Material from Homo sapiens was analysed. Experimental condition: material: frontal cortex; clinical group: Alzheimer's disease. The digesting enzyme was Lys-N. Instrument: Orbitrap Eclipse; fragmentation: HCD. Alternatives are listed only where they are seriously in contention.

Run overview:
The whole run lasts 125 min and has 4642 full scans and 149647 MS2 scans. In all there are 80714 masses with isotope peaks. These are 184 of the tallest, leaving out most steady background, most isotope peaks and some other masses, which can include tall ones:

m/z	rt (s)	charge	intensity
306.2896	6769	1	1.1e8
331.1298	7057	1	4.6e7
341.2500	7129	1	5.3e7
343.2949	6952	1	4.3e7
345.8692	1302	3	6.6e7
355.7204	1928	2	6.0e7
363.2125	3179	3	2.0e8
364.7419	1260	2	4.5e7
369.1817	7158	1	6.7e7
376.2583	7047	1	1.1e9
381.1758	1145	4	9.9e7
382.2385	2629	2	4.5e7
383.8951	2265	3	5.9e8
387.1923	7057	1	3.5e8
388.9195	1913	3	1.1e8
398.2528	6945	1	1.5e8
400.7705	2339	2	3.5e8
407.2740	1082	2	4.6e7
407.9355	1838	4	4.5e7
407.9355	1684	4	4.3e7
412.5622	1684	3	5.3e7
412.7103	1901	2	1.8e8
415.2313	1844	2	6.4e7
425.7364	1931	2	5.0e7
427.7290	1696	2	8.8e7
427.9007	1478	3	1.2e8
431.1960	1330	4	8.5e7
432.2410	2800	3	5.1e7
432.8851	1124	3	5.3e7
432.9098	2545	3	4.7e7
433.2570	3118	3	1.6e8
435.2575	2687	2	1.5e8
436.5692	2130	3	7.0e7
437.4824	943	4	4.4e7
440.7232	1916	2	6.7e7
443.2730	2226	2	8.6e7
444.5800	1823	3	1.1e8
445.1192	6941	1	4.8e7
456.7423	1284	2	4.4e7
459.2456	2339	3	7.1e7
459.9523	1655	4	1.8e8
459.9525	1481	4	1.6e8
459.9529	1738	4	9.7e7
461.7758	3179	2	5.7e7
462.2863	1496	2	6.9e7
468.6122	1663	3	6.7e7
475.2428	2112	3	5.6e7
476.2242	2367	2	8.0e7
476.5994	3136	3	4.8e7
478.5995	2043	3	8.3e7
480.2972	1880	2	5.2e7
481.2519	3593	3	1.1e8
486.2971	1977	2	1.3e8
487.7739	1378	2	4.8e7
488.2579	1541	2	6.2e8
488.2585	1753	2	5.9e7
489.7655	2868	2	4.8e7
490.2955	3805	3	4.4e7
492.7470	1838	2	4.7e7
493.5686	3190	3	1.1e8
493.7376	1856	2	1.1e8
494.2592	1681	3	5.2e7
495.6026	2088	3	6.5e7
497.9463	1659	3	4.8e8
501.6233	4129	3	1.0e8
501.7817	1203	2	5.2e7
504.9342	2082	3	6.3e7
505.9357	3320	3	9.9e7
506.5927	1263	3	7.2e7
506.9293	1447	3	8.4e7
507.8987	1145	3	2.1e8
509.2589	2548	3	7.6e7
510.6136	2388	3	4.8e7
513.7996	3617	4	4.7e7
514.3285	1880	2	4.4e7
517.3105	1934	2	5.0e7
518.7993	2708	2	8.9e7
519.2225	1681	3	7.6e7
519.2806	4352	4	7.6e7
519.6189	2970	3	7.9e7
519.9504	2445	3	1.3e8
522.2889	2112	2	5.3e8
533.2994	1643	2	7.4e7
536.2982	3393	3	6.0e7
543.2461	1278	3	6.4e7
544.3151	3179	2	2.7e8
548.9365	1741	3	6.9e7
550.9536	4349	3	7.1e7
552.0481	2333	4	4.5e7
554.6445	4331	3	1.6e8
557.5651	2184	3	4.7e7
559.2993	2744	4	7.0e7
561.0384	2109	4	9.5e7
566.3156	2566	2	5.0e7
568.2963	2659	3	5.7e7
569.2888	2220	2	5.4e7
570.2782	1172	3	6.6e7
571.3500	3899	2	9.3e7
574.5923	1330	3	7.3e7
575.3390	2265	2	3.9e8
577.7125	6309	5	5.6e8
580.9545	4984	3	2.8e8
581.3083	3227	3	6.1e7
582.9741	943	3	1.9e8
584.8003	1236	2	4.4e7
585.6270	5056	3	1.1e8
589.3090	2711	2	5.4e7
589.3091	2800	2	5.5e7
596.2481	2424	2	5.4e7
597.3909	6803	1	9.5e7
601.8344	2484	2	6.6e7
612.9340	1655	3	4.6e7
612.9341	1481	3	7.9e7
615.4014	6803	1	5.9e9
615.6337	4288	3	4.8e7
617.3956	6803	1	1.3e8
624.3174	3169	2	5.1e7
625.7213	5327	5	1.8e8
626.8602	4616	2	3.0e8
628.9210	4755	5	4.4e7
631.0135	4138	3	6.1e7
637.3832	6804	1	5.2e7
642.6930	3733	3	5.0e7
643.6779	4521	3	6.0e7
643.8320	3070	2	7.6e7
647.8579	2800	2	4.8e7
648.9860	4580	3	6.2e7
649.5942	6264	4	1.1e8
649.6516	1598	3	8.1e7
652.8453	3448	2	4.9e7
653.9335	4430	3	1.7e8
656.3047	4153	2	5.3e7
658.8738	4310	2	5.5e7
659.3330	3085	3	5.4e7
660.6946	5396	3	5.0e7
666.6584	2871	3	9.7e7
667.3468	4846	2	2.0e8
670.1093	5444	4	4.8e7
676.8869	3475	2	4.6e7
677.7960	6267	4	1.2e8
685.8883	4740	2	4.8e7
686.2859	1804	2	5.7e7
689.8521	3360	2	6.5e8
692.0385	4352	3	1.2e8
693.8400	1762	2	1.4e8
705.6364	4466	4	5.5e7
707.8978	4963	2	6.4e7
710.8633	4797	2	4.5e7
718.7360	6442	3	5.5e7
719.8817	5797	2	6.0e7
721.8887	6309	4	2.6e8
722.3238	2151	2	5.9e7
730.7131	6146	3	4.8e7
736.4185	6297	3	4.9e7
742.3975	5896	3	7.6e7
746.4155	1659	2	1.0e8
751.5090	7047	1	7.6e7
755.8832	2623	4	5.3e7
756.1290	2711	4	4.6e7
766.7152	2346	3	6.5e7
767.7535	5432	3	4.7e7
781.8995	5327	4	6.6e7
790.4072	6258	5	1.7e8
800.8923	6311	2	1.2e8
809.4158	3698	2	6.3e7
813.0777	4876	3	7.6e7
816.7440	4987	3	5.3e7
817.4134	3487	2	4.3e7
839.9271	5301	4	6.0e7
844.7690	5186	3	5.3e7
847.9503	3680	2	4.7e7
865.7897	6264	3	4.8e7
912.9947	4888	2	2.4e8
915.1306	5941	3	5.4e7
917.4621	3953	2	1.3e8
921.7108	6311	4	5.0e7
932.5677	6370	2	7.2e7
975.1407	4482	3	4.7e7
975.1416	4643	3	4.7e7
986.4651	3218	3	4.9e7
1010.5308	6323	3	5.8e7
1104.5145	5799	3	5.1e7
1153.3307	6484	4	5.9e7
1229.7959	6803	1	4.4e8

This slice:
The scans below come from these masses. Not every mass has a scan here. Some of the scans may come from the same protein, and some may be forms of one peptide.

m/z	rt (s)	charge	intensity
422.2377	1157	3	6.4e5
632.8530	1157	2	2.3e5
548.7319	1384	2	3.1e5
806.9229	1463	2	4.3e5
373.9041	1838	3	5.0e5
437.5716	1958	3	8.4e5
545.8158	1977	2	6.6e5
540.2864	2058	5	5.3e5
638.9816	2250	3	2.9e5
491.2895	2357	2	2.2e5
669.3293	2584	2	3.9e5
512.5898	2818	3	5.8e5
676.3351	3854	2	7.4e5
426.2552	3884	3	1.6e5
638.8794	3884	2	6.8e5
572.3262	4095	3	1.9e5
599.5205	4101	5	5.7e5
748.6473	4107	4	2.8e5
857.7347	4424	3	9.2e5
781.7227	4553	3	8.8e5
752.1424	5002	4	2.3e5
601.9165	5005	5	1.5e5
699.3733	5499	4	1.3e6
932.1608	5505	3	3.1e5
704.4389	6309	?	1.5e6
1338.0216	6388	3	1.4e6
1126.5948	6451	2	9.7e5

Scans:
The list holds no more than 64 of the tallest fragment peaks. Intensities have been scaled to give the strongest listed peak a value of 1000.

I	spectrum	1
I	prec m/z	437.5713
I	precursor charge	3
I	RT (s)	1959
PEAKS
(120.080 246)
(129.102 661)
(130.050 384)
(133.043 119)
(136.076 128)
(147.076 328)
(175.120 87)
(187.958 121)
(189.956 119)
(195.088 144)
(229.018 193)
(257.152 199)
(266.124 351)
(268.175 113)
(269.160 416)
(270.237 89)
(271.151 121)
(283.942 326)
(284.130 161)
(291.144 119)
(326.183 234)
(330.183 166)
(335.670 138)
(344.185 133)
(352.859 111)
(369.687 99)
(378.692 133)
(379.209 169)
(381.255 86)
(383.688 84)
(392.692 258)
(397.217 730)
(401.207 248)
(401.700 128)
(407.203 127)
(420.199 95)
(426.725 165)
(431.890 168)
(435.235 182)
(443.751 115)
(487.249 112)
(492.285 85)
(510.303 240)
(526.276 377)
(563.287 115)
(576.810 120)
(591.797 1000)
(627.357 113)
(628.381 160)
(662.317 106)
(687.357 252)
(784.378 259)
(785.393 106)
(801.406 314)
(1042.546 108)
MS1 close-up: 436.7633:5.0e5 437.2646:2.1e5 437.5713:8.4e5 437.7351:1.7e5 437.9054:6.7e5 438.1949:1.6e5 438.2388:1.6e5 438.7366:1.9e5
Annotation: 133.043: C(cam) immonium; 195.088: internal-GH; 266.124: internal-AGH; 268.175: b2-NH3; 269.160: y2; 271.151: b4-NH3++; 326.183: y3; 335.670: b5-NH3++; 344.185: b5++; 379.209: y4-H2O; 381.255: b3-NH3; 392.692: b6-NH3++; 397.217: y4; 401.207: b6++; 431.890: p-NH3+++; 510.303: y5; 591.797: y10++; 687.357: b5; 784.378: b6-NH3; 801.406: b6; 1042.546: b9
Hits: {"KRLC[Carbamidomethyl]ENIAGHL": 0.99}

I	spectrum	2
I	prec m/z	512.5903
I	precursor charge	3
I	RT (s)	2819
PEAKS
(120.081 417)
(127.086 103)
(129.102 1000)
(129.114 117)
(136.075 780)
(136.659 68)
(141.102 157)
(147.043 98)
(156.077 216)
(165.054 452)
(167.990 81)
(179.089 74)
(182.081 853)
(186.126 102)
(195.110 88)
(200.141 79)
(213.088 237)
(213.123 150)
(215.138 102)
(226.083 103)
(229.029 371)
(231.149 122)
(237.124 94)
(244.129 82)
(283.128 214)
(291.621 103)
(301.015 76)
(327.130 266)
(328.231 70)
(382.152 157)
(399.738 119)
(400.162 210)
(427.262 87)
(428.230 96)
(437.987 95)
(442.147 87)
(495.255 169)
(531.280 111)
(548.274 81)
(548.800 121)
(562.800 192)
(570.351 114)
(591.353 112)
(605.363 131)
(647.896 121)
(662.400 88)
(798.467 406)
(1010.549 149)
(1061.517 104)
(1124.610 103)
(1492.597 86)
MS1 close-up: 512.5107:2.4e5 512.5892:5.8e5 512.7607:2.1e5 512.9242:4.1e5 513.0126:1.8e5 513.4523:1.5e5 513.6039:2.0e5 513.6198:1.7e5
Annotation: 129.102: b2++; 136.075: Y immonium; 182.081: y1; 200.141: internal-KA; 213.088: internal-DP; 283.128: y2; 327.130: internal-PDN; 328.231: b3; 399.738: b7++; 562.800: b10++; 798.467: b7; 1010.549: b9
Hits: {"KKALELDPDNETY": 0.99}

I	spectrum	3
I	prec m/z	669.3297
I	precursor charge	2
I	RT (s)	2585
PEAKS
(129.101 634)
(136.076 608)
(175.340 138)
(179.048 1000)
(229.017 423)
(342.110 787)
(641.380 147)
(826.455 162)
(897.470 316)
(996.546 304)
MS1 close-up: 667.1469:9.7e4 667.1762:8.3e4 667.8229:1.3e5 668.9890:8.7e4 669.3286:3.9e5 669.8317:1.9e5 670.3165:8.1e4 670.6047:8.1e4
Annotation: 136.076: Y immonium; 179.048: y1; 342.110: y2; 826.455: b8; 897.470: b9; 996.546: b10
Hits: {"KLVNANGEAVYC[Carbamidomethyl]": 0.90}

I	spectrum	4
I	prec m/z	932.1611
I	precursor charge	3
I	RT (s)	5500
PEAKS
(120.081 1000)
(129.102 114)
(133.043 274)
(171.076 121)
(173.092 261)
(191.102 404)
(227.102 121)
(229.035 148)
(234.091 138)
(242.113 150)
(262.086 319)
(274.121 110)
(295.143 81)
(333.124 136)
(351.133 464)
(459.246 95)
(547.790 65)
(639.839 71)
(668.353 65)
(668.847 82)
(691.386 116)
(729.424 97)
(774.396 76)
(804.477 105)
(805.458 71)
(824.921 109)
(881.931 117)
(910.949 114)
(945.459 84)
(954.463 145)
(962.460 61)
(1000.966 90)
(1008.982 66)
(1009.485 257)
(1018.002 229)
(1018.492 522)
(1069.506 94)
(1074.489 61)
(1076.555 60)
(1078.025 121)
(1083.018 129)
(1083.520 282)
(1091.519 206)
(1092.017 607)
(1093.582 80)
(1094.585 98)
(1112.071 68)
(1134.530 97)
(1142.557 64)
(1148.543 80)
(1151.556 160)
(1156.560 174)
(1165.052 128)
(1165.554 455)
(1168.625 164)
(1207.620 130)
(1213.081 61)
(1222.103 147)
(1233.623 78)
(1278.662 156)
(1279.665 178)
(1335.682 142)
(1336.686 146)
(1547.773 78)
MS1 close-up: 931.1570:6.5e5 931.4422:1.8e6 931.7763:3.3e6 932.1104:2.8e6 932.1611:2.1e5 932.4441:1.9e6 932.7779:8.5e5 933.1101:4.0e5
Annotation: 459.246: y4; 1076.555: b19++; 1112.071: b20++; 1168.625: b21++
Hits: {"KHAVVNLINYQDDAELATRAIPELT": 0.60, "other": 0.40}

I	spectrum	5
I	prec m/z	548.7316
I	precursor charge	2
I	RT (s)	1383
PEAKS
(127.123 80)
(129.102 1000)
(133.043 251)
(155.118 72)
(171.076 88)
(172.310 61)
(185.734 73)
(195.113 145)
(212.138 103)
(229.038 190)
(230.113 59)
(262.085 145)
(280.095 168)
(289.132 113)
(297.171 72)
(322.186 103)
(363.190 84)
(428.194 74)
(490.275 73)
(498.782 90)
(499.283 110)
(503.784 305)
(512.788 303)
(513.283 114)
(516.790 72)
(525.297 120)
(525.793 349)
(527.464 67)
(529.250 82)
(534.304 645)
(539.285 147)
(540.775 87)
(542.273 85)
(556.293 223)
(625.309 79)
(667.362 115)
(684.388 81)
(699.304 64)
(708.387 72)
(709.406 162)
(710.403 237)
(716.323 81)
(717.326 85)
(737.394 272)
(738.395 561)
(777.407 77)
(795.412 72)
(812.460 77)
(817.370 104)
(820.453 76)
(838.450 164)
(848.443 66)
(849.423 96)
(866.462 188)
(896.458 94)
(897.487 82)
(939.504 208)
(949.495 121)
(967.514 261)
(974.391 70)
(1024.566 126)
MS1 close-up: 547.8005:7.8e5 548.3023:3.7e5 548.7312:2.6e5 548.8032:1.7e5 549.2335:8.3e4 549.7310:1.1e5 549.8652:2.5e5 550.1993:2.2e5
Annotation: 133.043: C(cam) immonium; 262.085: y2-H2O; 280.095: y2; 289.132: b2; 556.293: b5; 699.304: b6-NH3; 716.323: b6; 817.370: b7
Hits: {"KC[Carbamidomethyl]PAVC[Carbamidomethyl]TC[Carbamidomethyl]T": 0.90}

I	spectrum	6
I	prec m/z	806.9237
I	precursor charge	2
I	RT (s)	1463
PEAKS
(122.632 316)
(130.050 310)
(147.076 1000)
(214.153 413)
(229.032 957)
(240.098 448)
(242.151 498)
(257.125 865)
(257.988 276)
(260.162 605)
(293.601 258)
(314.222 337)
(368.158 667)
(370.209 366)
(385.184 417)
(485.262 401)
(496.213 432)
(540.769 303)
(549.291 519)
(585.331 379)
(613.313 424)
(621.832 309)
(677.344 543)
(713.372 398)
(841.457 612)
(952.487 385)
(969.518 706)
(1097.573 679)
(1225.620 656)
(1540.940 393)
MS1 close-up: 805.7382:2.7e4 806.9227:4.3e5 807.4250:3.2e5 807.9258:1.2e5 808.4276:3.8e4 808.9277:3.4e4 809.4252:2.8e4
Annotation: 130.050: y1-NH3; 147.076: y1; 242.151: y2-H2O; 257.125: internal-QQ; 260.162: y2; 370.209: y3-H2O; 385.184: internal-QQQ; 485.262: b8++; 540.769: b9-NH3++; 549.291: b9++; 585.331: b5; 613.313: b10++; 677.344: b11++; 841.457: b7; 952.487: b8-NH3; 969.518: b8; 1097.573: b9; 1225.620: b10
Hits: {"KSLQQQQQQQQLQ": 0.99}

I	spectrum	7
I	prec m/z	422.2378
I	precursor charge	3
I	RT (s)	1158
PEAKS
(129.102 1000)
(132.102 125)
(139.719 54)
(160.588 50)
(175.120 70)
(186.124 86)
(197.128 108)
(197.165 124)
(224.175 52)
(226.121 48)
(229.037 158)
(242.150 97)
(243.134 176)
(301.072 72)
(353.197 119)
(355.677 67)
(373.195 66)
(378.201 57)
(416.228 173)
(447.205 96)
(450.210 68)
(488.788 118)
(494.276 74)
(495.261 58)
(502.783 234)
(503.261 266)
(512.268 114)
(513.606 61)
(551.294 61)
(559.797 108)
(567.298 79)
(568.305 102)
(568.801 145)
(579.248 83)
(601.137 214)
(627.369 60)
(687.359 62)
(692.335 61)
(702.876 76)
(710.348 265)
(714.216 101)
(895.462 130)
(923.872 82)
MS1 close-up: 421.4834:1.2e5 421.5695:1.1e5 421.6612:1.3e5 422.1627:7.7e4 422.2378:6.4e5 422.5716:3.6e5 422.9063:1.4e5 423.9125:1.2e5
Annotation: 132.102: y1; 224.175: b2-H2O; 243.134: y2-H2O; 355.677: y6++; 416.228: p-H2O+++; 450.210: internal-PQSH; 494.276: b9-NH3++; 502.783: b9++; 503.261: y9-H2O++; 512.268: y9++; 559.797: y10-H2O++; 567.298: b10++; 568.801: y10++; 579.248: internal-PQSHE; 692.335: y6-H2O; 710.348: y6; 895.462: y8
Hits: {"KLQGKPQSHEL": 0.99}

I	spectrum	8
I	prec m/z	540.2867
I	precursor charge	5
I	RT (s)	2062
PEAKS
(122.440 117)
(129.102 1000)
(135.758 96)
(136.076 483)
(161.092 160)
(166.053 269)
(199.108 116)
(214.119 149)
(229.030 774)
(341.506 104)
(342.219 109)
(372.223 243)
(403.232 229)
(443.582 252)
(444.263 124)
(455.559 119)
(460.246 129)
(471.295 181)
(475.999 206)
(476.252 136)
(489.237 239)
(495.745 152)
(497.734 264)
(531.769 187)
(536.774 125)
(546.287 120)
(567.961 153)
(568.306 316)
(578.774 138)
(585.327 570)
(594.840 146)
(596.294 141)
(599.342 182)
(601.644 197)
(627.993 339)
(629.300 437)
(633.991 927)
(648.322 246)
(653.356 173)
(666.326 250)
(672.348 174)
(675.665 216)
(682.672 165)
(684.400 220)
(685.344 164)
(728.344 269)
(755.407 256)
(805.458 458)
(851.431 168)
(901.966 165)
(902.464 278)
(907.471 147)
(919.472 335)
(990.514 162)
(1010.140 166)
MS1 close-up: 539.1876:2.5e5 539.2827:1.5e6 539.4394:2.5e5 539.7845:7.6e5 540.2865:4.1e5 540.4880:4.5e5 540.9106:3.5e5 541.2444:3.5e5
Annotation: 136.076: Y immonium; 372.223: b4; 403.232: y6++; 471.295: b5; 567.961: y14+++; 568.306: b6-NH3; 585.327: b6; 601.644: y15+++; 633.991: y16+++; 684.400: b7; 805.458: y6; 851.431: y14++; 901.966: y15++; 902.464: y15++ M+1
Hits: {"KGSVVNVNPTNTRAHSETPEIRKY": 0.90}

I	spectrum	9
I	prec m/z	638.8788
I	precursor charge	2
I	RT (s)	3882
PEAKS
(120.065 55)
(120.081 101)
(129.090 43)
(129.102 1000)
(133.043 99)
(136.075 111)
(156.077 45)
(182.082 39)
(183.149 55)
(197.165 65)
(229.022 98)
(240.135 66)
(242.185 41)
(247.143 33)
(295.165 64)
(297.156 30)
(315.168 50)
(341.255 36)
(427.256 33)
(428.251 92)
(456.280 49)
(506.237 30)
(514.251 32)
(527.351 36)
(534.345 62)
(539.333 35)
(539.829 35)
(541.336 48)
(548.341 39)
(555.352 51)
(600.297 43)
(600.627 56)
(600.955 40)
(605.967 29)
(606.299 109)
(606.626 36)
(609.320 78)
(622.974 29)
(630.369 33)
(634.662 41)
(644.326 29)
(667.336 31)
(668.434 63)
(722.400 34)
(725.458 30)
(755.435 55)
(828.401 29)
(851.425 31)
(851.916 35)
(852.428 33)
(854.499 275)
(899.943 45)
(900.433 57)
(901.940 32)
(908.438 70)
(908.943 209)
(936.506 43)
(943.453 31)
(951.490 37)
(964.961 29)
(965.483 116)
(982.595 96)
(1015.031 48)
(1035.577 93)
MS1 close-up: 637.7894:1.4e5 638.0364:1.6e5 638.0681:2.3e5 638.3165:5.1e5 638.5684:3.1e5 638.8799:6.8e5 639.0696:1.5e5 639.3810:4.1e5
Annotation: 136.075: Y immonium; 182.082: y1; 242.185: b2; 295.165: y2; 297.156: internal-GEK-H2O; 315.168: internal-GEK; 341.255: b3; 427.256: internal-IVDV; 428.251: internal-IGEK; 456.280: b4; 539.333: b10-H2O++; 539.829: b10-NH3++; 548.341: b10++; 555.352: b5; 609.320: y5; 630.369: p-NH3++; 668.434: b6; 722.400: y6; 725.458: b7; 854.499: b8; 936.506: y8; 982.595: b9; 1035.577: y9
Hits: {"KIVDVIGEKIY": 0.99}

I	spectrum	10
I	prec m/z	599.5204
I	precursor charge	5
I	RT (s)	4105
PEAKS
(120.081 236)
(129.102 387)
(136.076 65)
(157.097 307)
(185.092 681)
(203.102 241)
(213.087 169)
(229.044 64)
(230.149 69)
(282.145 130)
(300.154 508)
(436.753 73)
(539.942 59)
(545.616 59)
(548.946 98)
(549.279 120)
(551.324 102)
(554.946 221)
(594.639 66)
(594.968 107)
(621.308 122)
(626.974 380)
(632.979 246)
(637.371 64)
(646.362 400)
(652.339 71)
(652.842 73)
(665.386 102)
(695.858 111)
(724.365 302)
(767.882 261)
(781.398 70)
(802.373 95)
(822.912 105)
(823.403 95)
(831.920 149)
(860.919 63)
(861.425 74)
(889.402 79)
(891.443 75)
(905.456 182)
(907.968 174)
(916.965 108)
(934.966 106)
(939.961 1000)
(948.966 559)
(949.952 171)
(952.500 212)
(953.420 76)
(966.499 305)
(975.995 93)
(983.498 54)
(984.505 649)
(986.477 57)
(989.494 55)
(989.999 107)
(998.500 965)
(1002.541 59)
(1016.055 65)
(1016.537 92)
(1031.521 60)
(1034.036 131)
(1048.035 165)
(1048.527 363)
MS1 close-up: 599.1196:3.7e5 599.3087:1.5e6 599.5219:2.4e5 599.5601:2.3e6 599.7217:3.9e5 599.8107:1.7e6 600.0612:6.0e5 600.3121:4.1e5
Annotation: 120.081: F immonium; 230.149: b2; 551.324: b10++; 646.362: y6; 652.339: y12++; 652.842: y12++ M+1; 695.858: y13++; 724.365: y14++; 767.882: y15++; 823.403: y16-H2O++; 860.919: y17++; 861.425: y17++ M+1
Hits: {"KTPIAVRFSTVAGESGSADTVRDPRGFAV with an M+2 precursor": 0.90}

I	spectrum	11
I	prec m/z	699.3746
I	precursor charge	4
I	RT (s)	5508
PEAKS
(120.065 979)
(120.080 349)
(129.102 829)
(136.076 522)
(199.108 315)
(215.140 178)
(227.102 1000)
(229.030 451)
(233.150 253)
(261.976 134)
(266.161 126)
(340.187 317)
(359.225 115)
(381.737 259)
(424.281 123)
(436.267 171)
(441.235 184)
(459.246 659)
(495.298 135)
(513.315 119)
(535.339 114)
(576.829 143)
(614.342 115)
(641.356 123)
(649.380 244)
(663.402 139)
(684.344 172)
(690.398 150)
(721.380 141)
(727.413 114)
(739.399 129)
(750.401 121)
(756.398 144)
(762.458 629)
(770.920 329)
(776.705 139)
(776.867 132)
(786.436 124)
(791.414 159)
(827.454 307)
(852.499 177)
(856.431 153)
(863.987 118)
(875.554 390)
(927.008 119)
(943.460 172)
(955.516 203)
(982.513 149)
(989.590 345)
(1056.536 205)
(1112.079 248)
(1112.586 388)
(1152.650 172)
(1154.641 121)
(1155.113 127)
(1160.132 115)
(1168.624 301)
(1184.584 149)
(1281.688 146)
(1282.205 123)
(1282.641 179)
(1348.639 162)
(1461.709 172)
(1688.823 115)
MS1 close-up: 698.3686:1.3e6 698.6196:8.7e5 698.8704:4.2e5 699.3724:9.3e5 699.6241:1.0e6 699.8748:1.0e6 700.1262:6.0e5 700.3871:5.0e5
Annotation: 120.065: y1; 136.076: Y immonium; 199.108: internal-PE-CO; 215.140: y2-H2O; 227.102: internal-PE; 233.150: y2; 266.161: b2; 340.187: internal-IPE; 381.737: b7++; 436.267: b4; 441.235: y4-H2O; 459.246: y4; 495.298: b9++; 535.339: b5; 576.829: b10++; 649.380: b6; 762.458: b7; 791.414: b14++; 875.554: b8; 989.590: b9; 1112.079: b20++; 1112.586: b20++ M+1; 1152.650: b10; 1168.624: b21++; 1281.688: b23++
Hits: {"KHAVVNLINYQDDAELATRAIPELT": 0.99}

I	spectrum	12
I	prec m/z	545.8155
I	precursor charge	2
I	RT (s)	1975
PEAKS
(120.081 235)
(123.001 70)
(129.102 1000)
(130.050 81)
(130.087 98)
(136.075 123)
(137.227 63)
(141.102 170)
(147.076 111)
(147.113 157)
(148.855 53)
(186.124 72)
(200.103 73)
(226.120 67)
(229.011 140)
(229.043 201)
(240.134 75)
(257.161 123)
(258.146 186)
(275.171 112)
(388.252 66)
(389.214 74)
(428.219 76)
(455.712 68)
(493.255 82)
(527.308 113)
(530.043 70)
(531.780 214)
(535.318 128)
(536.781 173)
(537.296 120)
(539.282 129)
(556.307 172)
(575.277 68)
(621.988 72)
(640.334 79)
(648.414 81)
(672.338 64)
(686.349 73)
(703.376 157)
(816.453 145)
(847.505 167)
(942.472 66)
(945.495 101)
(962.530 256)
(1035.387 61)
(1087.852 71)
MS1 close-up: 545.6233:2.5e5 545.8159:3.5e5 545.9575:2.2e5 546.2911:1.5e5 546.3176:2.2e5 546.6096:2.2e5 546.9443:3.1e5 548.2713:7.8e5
Annotation: 120.081: F immonium; 129.102: y1-H2O; 130.087: y1-NH3; 147.113: y1; 226.120: b2-H2O; 257.161: y2-H2O; 258.146: y2-NH3; 275.171: y2; 388.252: y3; 535.318: y4; 537.296: p-NH3++; 539.282: b5-NH3; 556.307: b5; 648.414: y5; 686.349: b6-NH3; 703.376: b6; 816.453: b7; 847.505: y7; 945.495: y8-NH3; 962.530: y8
Hits: {"KDAQIFIQK": 0.50, "KDAQLFIQK": 0.50}

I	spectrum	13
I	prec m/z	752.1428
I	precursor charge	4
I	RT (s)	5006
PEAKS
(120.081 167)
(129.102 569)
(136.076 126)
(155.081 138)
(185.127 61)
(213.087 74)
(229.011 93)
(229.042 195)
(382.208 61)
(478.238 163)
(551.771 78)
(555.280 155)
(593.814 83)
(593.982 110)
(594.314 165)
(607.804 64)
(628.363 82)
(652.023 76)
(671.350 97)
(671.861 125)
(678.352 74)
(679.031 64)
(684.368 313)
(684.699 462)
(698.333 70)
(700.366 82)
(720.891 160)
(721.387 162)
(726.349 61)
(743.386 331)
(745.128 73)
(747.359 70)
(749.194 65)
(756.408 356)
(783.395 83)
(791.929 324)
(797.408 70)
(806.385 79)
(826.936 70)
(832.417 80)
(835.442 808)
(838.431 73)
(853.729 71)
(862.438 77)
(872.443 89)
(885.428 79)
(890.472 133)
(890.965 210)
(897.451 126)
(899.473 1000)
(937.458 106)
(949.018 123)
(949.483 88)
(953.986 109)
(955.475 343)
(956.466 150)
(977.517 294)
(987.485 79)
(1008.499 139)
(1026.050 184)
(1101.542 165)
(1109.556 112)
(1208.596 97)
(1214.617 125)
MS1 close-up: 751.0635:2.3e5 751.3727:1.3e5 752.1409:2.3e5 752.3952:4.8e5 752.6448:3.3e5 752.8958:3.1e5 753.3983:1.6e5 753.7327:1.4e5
Annotation: 155.081: internal-PG; 185.127: internal-LA; 213.087: y2-NH3; 382.208: internal-PGVQ; 478.238: b8++; 555.280: b10++; 628.363: b5; 652.023: y18+++; 671.350: y11++; 684.368: y19+++; 684.699: y19+++ M+1; 720.891: y12++; 721.387: y12++ M+1; 743.386: b6; 756.408: y13++; 783.395: b15++; 791.929: y14++; 826.936: y15-NH3++; 835.442: y15++; 890.472: y16-H2O++; 890.965: y16-NH3++; 899.473: y16++; 937.458: b8-H2O; 949.018: y17++; 955.475: b8; 977.517: y18++; 1026.050: y19++; 1109.556: b10; 1208.596: b11
Hits: {"KEKLEDPDPGVQSAAVNVIC[Carbamidomethyl]ELARRNP": 0.90}

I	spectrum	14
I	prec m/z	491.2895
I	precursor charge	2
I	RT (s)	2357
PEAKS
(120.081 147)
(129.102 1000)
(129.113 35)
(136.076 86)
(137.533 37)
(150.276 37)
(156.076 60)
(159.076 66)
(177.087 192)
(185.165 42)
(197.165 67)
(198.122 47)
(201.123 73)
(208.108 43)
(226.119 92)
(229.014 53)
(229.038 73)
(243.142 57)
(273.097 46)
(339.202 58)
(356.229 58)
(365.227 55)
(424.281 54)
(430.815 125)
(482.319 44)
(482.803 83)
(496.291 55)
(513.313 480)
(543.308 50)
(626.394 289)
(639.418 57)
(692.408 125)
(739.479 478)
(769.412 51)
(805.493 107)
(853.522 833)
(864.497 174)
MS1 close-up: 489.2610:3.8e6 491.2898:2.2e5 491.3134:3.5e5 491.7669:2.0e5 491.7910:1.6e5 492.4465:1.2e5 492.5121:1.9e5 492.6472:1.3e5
Annotation: 159.076: y2-H2O; 177.087: y2; 365.227: b3; 692.408: b6; 805.493: b7
Hits: {"KHVIVDLSA": 0.90}

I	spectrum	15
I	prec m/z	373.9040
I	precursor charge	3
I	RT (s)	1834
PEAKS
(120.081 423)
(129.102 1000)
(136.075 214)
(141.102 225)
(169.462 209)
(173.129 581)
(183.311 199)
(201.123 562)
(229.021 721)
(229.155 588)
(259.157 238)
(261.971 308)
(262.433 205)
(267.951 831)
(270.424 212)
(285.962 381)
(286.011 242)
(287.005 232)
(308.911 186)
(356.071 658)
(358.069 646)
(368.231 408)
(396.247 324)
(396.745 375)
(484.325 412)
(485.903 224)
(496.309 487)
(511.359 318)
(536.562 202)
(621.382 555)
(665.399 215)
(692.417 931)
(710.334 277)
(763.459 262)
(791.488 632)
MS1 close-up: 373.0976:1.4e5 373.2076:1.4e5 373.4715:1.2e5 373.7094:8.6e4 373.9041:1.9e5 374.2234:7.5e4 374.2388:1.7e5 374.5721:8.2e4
Annotation: 229.155: y2; 368.231: p-NH3+++; 396.247: y7++; 396.745: b7++; 484.325: y4; 496.309: y9++; 621.382: y5; 692.417: y6; 791.488: y7
Hits: {"KSLVAHRVPL": 0.99}

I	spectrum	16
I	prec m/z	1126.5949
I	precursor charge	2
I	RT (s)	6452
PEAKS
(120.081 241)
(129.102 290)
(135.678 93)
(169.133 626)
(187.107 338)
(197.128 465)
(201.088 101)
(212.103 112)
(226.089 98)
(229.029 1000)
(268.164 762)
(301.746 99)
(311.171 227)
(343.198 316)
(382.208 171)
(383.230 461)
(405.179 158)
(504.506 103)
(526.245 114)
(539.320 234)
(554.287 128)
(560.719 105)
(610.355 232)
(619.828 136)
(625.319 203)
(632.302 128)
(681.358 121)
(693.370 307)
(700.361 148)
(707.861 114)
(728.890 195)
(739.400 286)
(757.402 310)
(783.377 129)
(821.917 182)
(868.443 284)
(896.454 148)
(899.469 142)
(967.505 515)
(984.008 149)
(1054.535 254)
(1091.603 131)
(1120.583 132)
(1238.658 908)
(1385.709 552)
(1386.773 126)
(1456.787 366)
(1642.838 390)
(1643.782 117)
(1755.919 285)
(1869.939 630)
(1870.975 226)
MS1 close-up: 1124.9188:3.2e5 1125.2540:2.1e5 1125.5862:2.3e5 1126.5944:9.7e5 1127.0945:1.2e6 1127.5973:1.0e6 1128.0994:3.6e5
Annotation: 120.081: F immonium; 169.133: internal-VP-CO; 187.107: y2; 197.128: internal-VP; 201.088: internal-AE; 212.103: internal-NP; 268.164: y3-H2O; 311.171: internal-NPV; 343.198: b3; 382.208: internal-NPVA; 383.230: y4; 405.179: internal-FAGE; 539.320: b5; 554.287: b11-H2O++; 610.355: b6; 619.828: b12++; 625.319: internal-PVAEEV; 693.370: b13++; 728.890: b14++; 739.400: b7; 757.402: b15++; 821.917: b16++; 868.443: b8; 967.505: b9; 984.008: b19++; 1054.535: b10; 1238.658: b12; 1385.709: b13; 1456.787: b14; 1642.838: b16; 1755.919: b17; 1869.939: b18
Hits: {"KDVPVAEEVSALFAGELNPVAP": 0.99}

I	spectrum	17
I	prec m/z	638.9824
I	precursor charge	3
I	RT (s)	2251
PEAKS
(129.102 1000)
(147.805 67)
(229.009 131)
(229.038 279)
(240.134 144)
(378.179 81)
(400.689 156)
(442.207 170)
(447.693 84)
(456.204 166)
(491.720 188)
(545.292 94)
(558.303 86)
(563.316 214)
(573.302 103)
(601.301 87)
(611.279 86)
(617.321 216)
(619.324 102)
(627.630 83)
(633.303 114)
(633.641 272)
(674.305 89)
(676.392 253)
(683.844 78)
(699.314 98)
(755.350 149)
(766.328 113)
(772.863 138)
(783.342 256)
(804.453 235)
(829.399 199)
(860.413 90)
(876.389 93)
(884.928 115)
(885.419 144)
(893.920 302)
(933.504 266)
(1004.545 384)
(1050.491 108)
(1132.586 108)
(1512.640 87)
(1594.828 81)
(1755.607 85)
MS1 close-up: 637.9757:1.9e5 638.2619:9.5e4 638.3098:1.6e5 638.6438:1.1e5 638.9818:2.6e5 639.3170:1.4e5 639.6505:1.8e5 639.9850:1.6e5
Annotation: 240.134: b2-H2O; 447.693: b7-NH3++; 456.204: b7++; 491.720: b8++; 563.316: y5; 611.279: b10-H2O++; 633.303: p-NH3+++; 676.392: y6; 683.844: y12-H2O++; 755.350: a6; 766.328: b6-NH3; 772.863: y13++; 783.342: b6; 804.453: y7; 829.399: y14++; 884.928: y15-H2O++; 885.419: y15-NH3++; 893.920: y15++; 933.504: y8; 1004.545: y9; 1132.586: y10
Hits: {"KEIC[Carbamidomethyl]DHQAEQLSRTSL": 0.99}

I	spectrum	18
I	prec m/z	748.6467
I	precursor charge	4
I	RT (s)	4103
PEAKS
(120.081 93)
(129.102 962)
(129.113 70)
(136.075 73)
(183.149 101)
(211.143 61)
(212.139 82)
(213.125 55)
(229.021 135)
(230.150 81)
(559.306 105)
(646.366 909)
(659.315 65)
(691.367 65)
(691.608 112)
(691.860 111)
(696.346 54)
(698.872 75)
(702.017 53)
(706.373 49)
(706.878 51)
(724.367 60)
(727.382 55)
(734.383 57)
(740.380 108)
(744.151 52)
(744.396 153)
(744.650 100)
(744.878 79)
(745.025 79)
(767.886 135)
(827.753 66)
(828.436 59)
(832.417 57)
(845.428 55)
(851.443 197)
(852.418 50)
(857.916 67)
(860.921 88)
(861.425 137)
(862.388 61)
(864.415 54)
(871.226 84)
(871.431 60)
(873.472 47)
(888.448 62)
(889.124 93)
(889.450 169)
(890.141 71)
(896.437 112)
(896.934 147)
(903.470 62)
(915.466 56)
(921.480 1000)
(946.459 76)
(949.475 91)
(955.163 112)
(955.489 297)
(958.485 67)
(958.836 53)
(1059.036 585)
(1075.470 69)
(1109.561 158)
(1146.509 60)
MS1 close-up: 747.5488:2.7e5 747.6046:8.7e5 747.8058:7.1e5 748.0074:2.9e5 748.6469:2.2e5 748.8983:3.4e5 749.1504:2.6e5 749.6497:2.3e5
Annotation: 120.081: F immonium; 129.113: R immonium; 183.149: internal-PI-CO; 211.143: internal-PI; 212.139: b2-H2O; 213.125: b2-NH3; 230.150: b2; 559.306: y10++; 646.366: y6; 724.367: y14++; 744.151: p-H2O++++; 744.396: b22+++; 767.886: y15++; 827.753: y24+++; 832.417: y16++; 851.443: y25+++; 860.921: y17++; 861.425: y17++ M+1; 889.124: y26+++; 896.437: y18++; 896.934: y18++ M+1; 921.480: y27+++; 955.163: y28+++; 955.489: y28+++ M+1; 958.836: b28+++
Hits: {"KTPIAVRFSTVAGESGSADTVRDPRGFAV": 0.99}

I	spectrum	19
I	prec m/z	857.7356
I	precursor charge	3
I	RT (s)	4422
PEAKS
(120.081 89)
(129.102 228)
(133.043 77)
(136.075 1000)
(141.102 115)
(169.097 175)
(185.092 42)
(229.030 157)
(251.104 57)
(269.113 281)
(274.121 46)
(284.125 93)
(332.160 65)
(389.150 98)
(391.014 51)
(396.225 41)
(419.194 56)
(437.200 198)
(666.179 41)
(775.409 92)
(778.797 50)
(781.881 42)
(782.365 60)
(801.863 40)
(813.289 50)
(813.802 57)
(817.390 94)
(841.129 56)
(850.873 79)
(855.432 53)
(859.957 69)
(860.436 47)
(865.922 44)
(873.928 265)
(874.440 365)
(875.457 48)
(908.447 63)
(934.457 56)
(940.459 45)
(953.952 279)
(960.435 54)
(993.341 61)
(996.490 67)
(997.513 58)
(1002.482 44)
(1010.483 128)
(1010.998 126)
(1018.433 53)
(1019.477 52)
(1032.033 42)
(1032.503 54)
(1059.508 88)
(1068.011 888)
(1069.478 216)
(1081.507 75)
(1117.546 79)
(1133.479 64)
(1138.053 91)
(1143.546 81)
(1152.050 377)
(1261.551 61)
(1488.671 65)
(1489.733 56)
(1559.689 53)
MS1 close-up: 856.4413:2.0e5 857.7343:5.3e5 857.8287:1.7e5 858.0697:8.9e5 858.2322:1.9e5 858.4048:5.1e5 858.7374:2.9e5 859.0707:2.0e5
Annotation: 133.043: C(cam) immonium; 136.075: Y immonium; 141.102: b3-H2O++; 169.097: internal-PA; 251.104: y2-H2O; 269.113: y2; 274.121: internal-IC[Carbamidomethyl]; 284.125: internal-DPA; 332.160: internal-PAY; 389.150: internal-C[Carbamidomethyl]ID; 396.225: b4-NH3; 419.194: y4-H2O; 437.200: y4; 775.409: b8; 781.881: b14++; 817.390: b15++; 873.928: b16++; 953.952: b17++; 1010.483: b18++; 1059.508: b19-NH3++; 1068.011: b19++; 1117.546: b11; 1143.546: b21-NH3++; 1152.050: b21++
Hits: {"KLGNYAGAVQDC[Carbamidomethyl]ERAIC[Carbamidomethyl]IDPAYS": 0.90}

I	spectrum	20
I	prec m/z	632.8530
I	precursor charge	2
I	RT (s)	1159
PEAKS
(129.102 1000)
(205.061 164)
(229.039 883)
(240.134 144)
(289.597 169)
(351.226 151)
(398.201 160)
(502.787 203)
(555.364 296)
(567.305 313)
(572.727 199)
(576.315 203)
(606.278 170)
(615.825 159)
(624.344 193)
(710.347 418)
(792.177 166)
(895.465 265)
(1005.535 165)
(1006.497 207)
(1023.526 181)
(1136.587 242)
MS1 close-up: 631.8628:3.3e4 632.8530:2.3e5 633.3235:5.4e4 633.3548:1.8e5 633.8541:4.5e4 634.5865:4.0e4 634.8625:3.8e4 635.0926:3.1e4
The same neutral mass as scan 7, in a different charge state and at about the same time. Recurring here: that scan's b9++, b10++, y6 and y8.
Annotation: 398.201: y3; 502.787: b9++; 555.364: b5; 567.305: b10++; 624.344: p-NH3++; 710.347: y6; 895.465: y8; 1006.497: y9-NH3; 1023.526: y9; 1136.587: y10
Hits: {"KLQGKPQSHEL": 0.99}

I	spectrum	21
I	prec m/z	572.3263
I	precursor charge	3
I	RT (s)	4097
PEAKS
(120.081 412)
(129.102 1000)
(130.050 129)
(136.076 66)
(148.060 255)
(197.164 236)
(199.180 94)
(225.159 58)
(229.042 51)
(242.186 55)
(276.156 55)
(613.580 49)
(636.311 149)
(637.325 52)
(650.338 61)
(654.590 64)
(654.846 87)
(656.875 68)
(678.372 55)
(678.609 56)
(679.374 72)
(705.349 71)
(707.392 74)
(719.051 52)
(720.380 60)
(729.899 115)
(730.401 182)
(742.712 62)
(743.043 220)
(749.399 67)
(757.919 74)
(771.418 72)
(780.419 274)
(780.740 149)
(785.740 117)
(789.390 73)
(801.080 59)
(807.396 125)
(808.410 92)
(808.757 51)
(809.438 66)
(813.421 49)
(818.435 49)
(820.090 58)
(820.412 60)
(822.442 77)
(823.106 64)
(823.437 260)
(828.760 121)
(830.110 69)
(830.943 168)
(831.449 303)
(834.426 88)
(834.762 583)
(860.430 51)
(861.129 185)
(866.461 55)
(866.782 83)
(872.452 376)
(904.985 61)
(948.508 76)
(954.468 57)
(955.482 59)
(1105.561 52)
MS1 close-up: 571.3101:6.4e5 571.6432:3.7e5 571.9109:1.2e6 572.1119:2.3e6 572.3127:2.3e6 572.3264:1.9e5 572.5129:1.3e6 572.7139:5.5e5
Annotation: 225.159: b2-NH3; 242.186: b2; 636.311: y5; 749.399: y6; 860.430: y7-NH3
Hits: {"KLLNIQQQLTC[Carbamidomethyl]SLR": 0.60, "other": 0.40}

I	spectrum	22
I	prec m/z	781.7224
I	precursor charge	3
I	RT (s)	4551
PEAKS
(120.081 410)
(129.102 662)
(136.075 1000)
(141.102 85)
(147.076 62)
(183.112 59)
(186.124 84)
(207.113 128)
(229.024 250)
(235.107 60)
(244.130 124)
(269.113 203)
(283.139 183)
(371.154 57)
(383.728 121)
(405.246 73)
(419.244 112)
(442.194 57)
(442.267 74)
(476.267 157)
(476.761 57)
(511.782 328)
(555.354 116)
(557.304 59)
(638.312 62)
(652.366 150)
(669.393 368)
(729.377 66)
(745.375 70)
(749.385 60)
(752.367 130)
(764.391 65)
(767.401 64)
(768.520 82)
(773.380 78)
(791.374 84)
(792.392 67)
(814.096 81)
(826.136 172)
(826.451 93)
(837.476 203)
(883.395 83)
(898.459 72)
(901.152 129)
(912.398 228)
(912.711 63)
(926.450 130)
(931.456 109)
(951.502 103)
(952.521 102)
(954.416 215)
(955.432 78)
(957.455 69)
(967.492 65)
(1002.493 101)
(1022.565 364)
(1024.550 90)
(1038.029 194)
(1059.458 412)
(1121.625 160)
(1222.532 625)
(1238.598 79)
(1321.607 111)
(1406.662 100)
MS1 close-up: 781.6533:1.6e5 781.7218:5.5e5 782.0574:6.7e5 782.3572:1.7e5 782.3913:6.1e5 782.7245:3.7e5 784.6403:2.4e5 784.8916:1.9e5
Annotation: 120.081: F immonium; 136.075: Y immonium; 183.112: b2-NH3; 207.113: internal-AY-CO; 235.107: internal-AY; 269.113: y2; 283.139: internal-NPA; 383.728: b7++; 419.244: b8++; 442.267: b4; 476.267: b9++; 511.782: b10++; 555.354: b5; 652.366: b6-NH3; 669.393: b6; 752.367: y7; 837.476: b8; 912.398: y8; 931.456: b16++; 1002.493: b18++; 1022.565: b10; 1038.029: b19++; 1059.458: y9; 1121.625: b11; 1222.532: y10; 1321.607: y11
Hits: {"KAIELNPANAVYFC[Carbamidomethyl]NRAAAYS": 0.99}

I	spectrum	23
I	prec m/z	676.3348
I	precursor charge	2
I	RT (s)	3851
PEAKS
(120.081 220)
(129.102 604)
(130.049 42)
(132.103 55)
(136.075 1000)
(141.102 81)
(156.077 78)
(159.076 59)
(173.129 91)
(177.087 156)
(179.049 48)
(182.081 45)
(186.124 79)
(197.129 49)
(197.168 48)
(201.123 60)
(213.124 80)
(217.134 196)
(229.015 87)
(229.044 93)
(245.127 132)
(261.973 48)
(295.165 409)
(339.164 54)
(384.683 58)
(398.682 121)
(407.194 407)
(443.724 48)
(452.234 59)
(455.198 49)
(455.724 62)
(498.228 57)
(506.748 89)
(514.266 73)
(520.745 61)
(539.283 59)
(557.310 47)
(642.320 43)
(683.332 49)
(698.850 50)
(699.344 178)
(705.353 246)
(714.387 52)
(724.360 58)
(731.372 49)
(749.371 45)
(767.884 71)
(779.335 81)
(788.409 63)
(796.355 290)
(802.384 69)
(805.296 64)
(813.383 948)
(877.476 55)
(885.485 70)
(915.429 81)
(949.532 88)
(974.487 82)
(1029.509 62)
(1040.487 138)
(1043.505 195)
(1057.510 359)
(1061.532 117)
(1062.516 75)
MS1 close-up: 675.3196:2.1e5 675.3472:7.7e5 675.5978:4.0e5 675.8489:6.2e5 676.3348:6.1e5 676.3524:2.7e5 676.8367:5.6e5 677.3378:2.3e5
Annotation: 120.081: F immonium; 132.103: y1; 136.075: Y immonium; 217.134: internal-PF-CO; 245.127: internal-PF; 295.165: y2; 398.682: b7-NH3++; 407.194: b7++; 455.724: b8++; 514.266: b4; 520.745: b9-NH3++; 539.283: y4; 699.344: b6; 796.355: b7-NH3; 813.383: b7; 1029.509: a9; 1040.487: b9-NH3; 1057.510: b9
Hits: {"KQEQANNPFYI": 0.99}

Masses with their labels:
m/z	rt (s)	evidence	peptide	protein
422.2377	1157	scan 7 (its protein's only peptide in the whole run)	KLQGKPQSHEL	NUDCD3 (rests on one peptide)
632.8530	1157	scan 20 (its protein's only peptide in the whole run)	KLQGKPQSHEL	NUDCD3 (rests on one peptide)
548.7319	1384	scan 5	KC[Carbamidomethyl]PAVC[Carbamidomethyl]TC[Carbamidomethyl]T	LGI1
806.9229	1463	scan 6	KSLQQQQQQQQLQ	MINK1 (or a close relative)
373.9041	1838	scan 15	KSLVAHRVPL	MINK1 (or a close relative)
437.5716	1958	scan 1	KRLC[Carbamidomethyl]ENIAGHL	CAT
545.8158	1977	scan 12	KDAQIFIQK (I or L uncertain)	CAT
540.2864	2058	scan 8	KGSVVNVNPTNTRAHSETPEIRKY	MINK1 (or a close relative)
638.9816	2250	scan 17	KEIC[Carbamidomethyl]DHQAEQLSRTSL	SPECC1
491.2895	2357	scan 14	KHVIVDLSA	LGI1
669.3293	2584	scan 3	KLVNANGEAVYC[Carbamidomethyl]	CAT
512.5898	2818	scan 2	KKALELDPDNETY	SGTA
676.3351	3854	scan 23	KQEQANNPFYI	AP3D1
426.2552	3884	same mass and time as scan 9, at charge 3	KIVDVIGEKIY	PRKAR2A
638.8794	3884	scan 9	KIVDVIGEKIY	PRKAR2A
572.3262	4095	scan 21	KLLNIQQQLTC[Carbamidomethyl]SLR (uncertain)	SPECC1, if the peptide is right
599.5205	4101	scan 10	KTPIAVRFSTVAGESGSADTVRDPRGFAV with an M+2 precursor	CAT
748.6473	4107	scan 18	KTPIAVRFSTVAGESGSADTVRDPRGFAV	CAT
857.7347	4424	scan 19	KLGNYAGAVQDC[Carbamidomethyl]ERAIC[Carbamidomethyl]IDPAYS	SGTA
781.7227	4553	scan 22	KAIELNPANAVYFC[Carbamidomethyl]NRAAAYS	SGTA
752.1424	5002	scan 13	KEKLEDPDPGVQSAAVNVIC[Carbamidomethyl]ELARRNP	AP3D1
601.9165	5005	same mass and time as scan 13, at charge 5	KEKLEDPDPGVQSAAVNVIC[Carbamidomethyl]ELARRNP	AP3D1
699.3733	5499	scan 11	KHAVVNLINYQDDAELATRAIPELT	CTNNB1
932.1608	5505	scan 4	KHAVVNLINYQDDAELATRAIPELT (uncertain)	CTNNB1, if the peptide is right
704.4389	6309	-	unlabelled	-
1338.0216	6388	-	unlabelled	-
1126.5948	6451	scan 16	KDVPVAEEVSALFAGELNPVAP	AP3D1

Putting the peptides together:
- Scans 1, 3, 10, 12 and 18: 4 peptides of Catalase (CAT, P04040). These scans cover residues 106-134, 221-232 and 457-476 of its 527 residues.
- Scans 2, 19 and 22: 3 peptides of Small glutamine-rich tetratricopeptide repeat-containing protein alpha (SGTA, O43765). These scans cover residues 116-159 and 183-195 of its 313 residues.
- Scans 5 and 14: 2 peptides of Leucine-rich glioma-inactivated protein 1 (LGI1, O95970). These scans cover residues 41-49 and 549-557 of its 557 residues.
- Scans 6, 8 and 15: 3 peptides of Isoform 2 of Misshapen-like kinase 1 (MINK1, Q8N4C8-3). These scans cover residues 477-489, 580-589 and 962-985 of its 1303 residues. Each could also come from a close relative.
- Scans 13, 16 and 23: 3 peptides of AP-3 complex subunit delta-1 (AP3D1, O14617). These scans cover residues 189-215, 588-609 and 673-683 of its 1153 residues.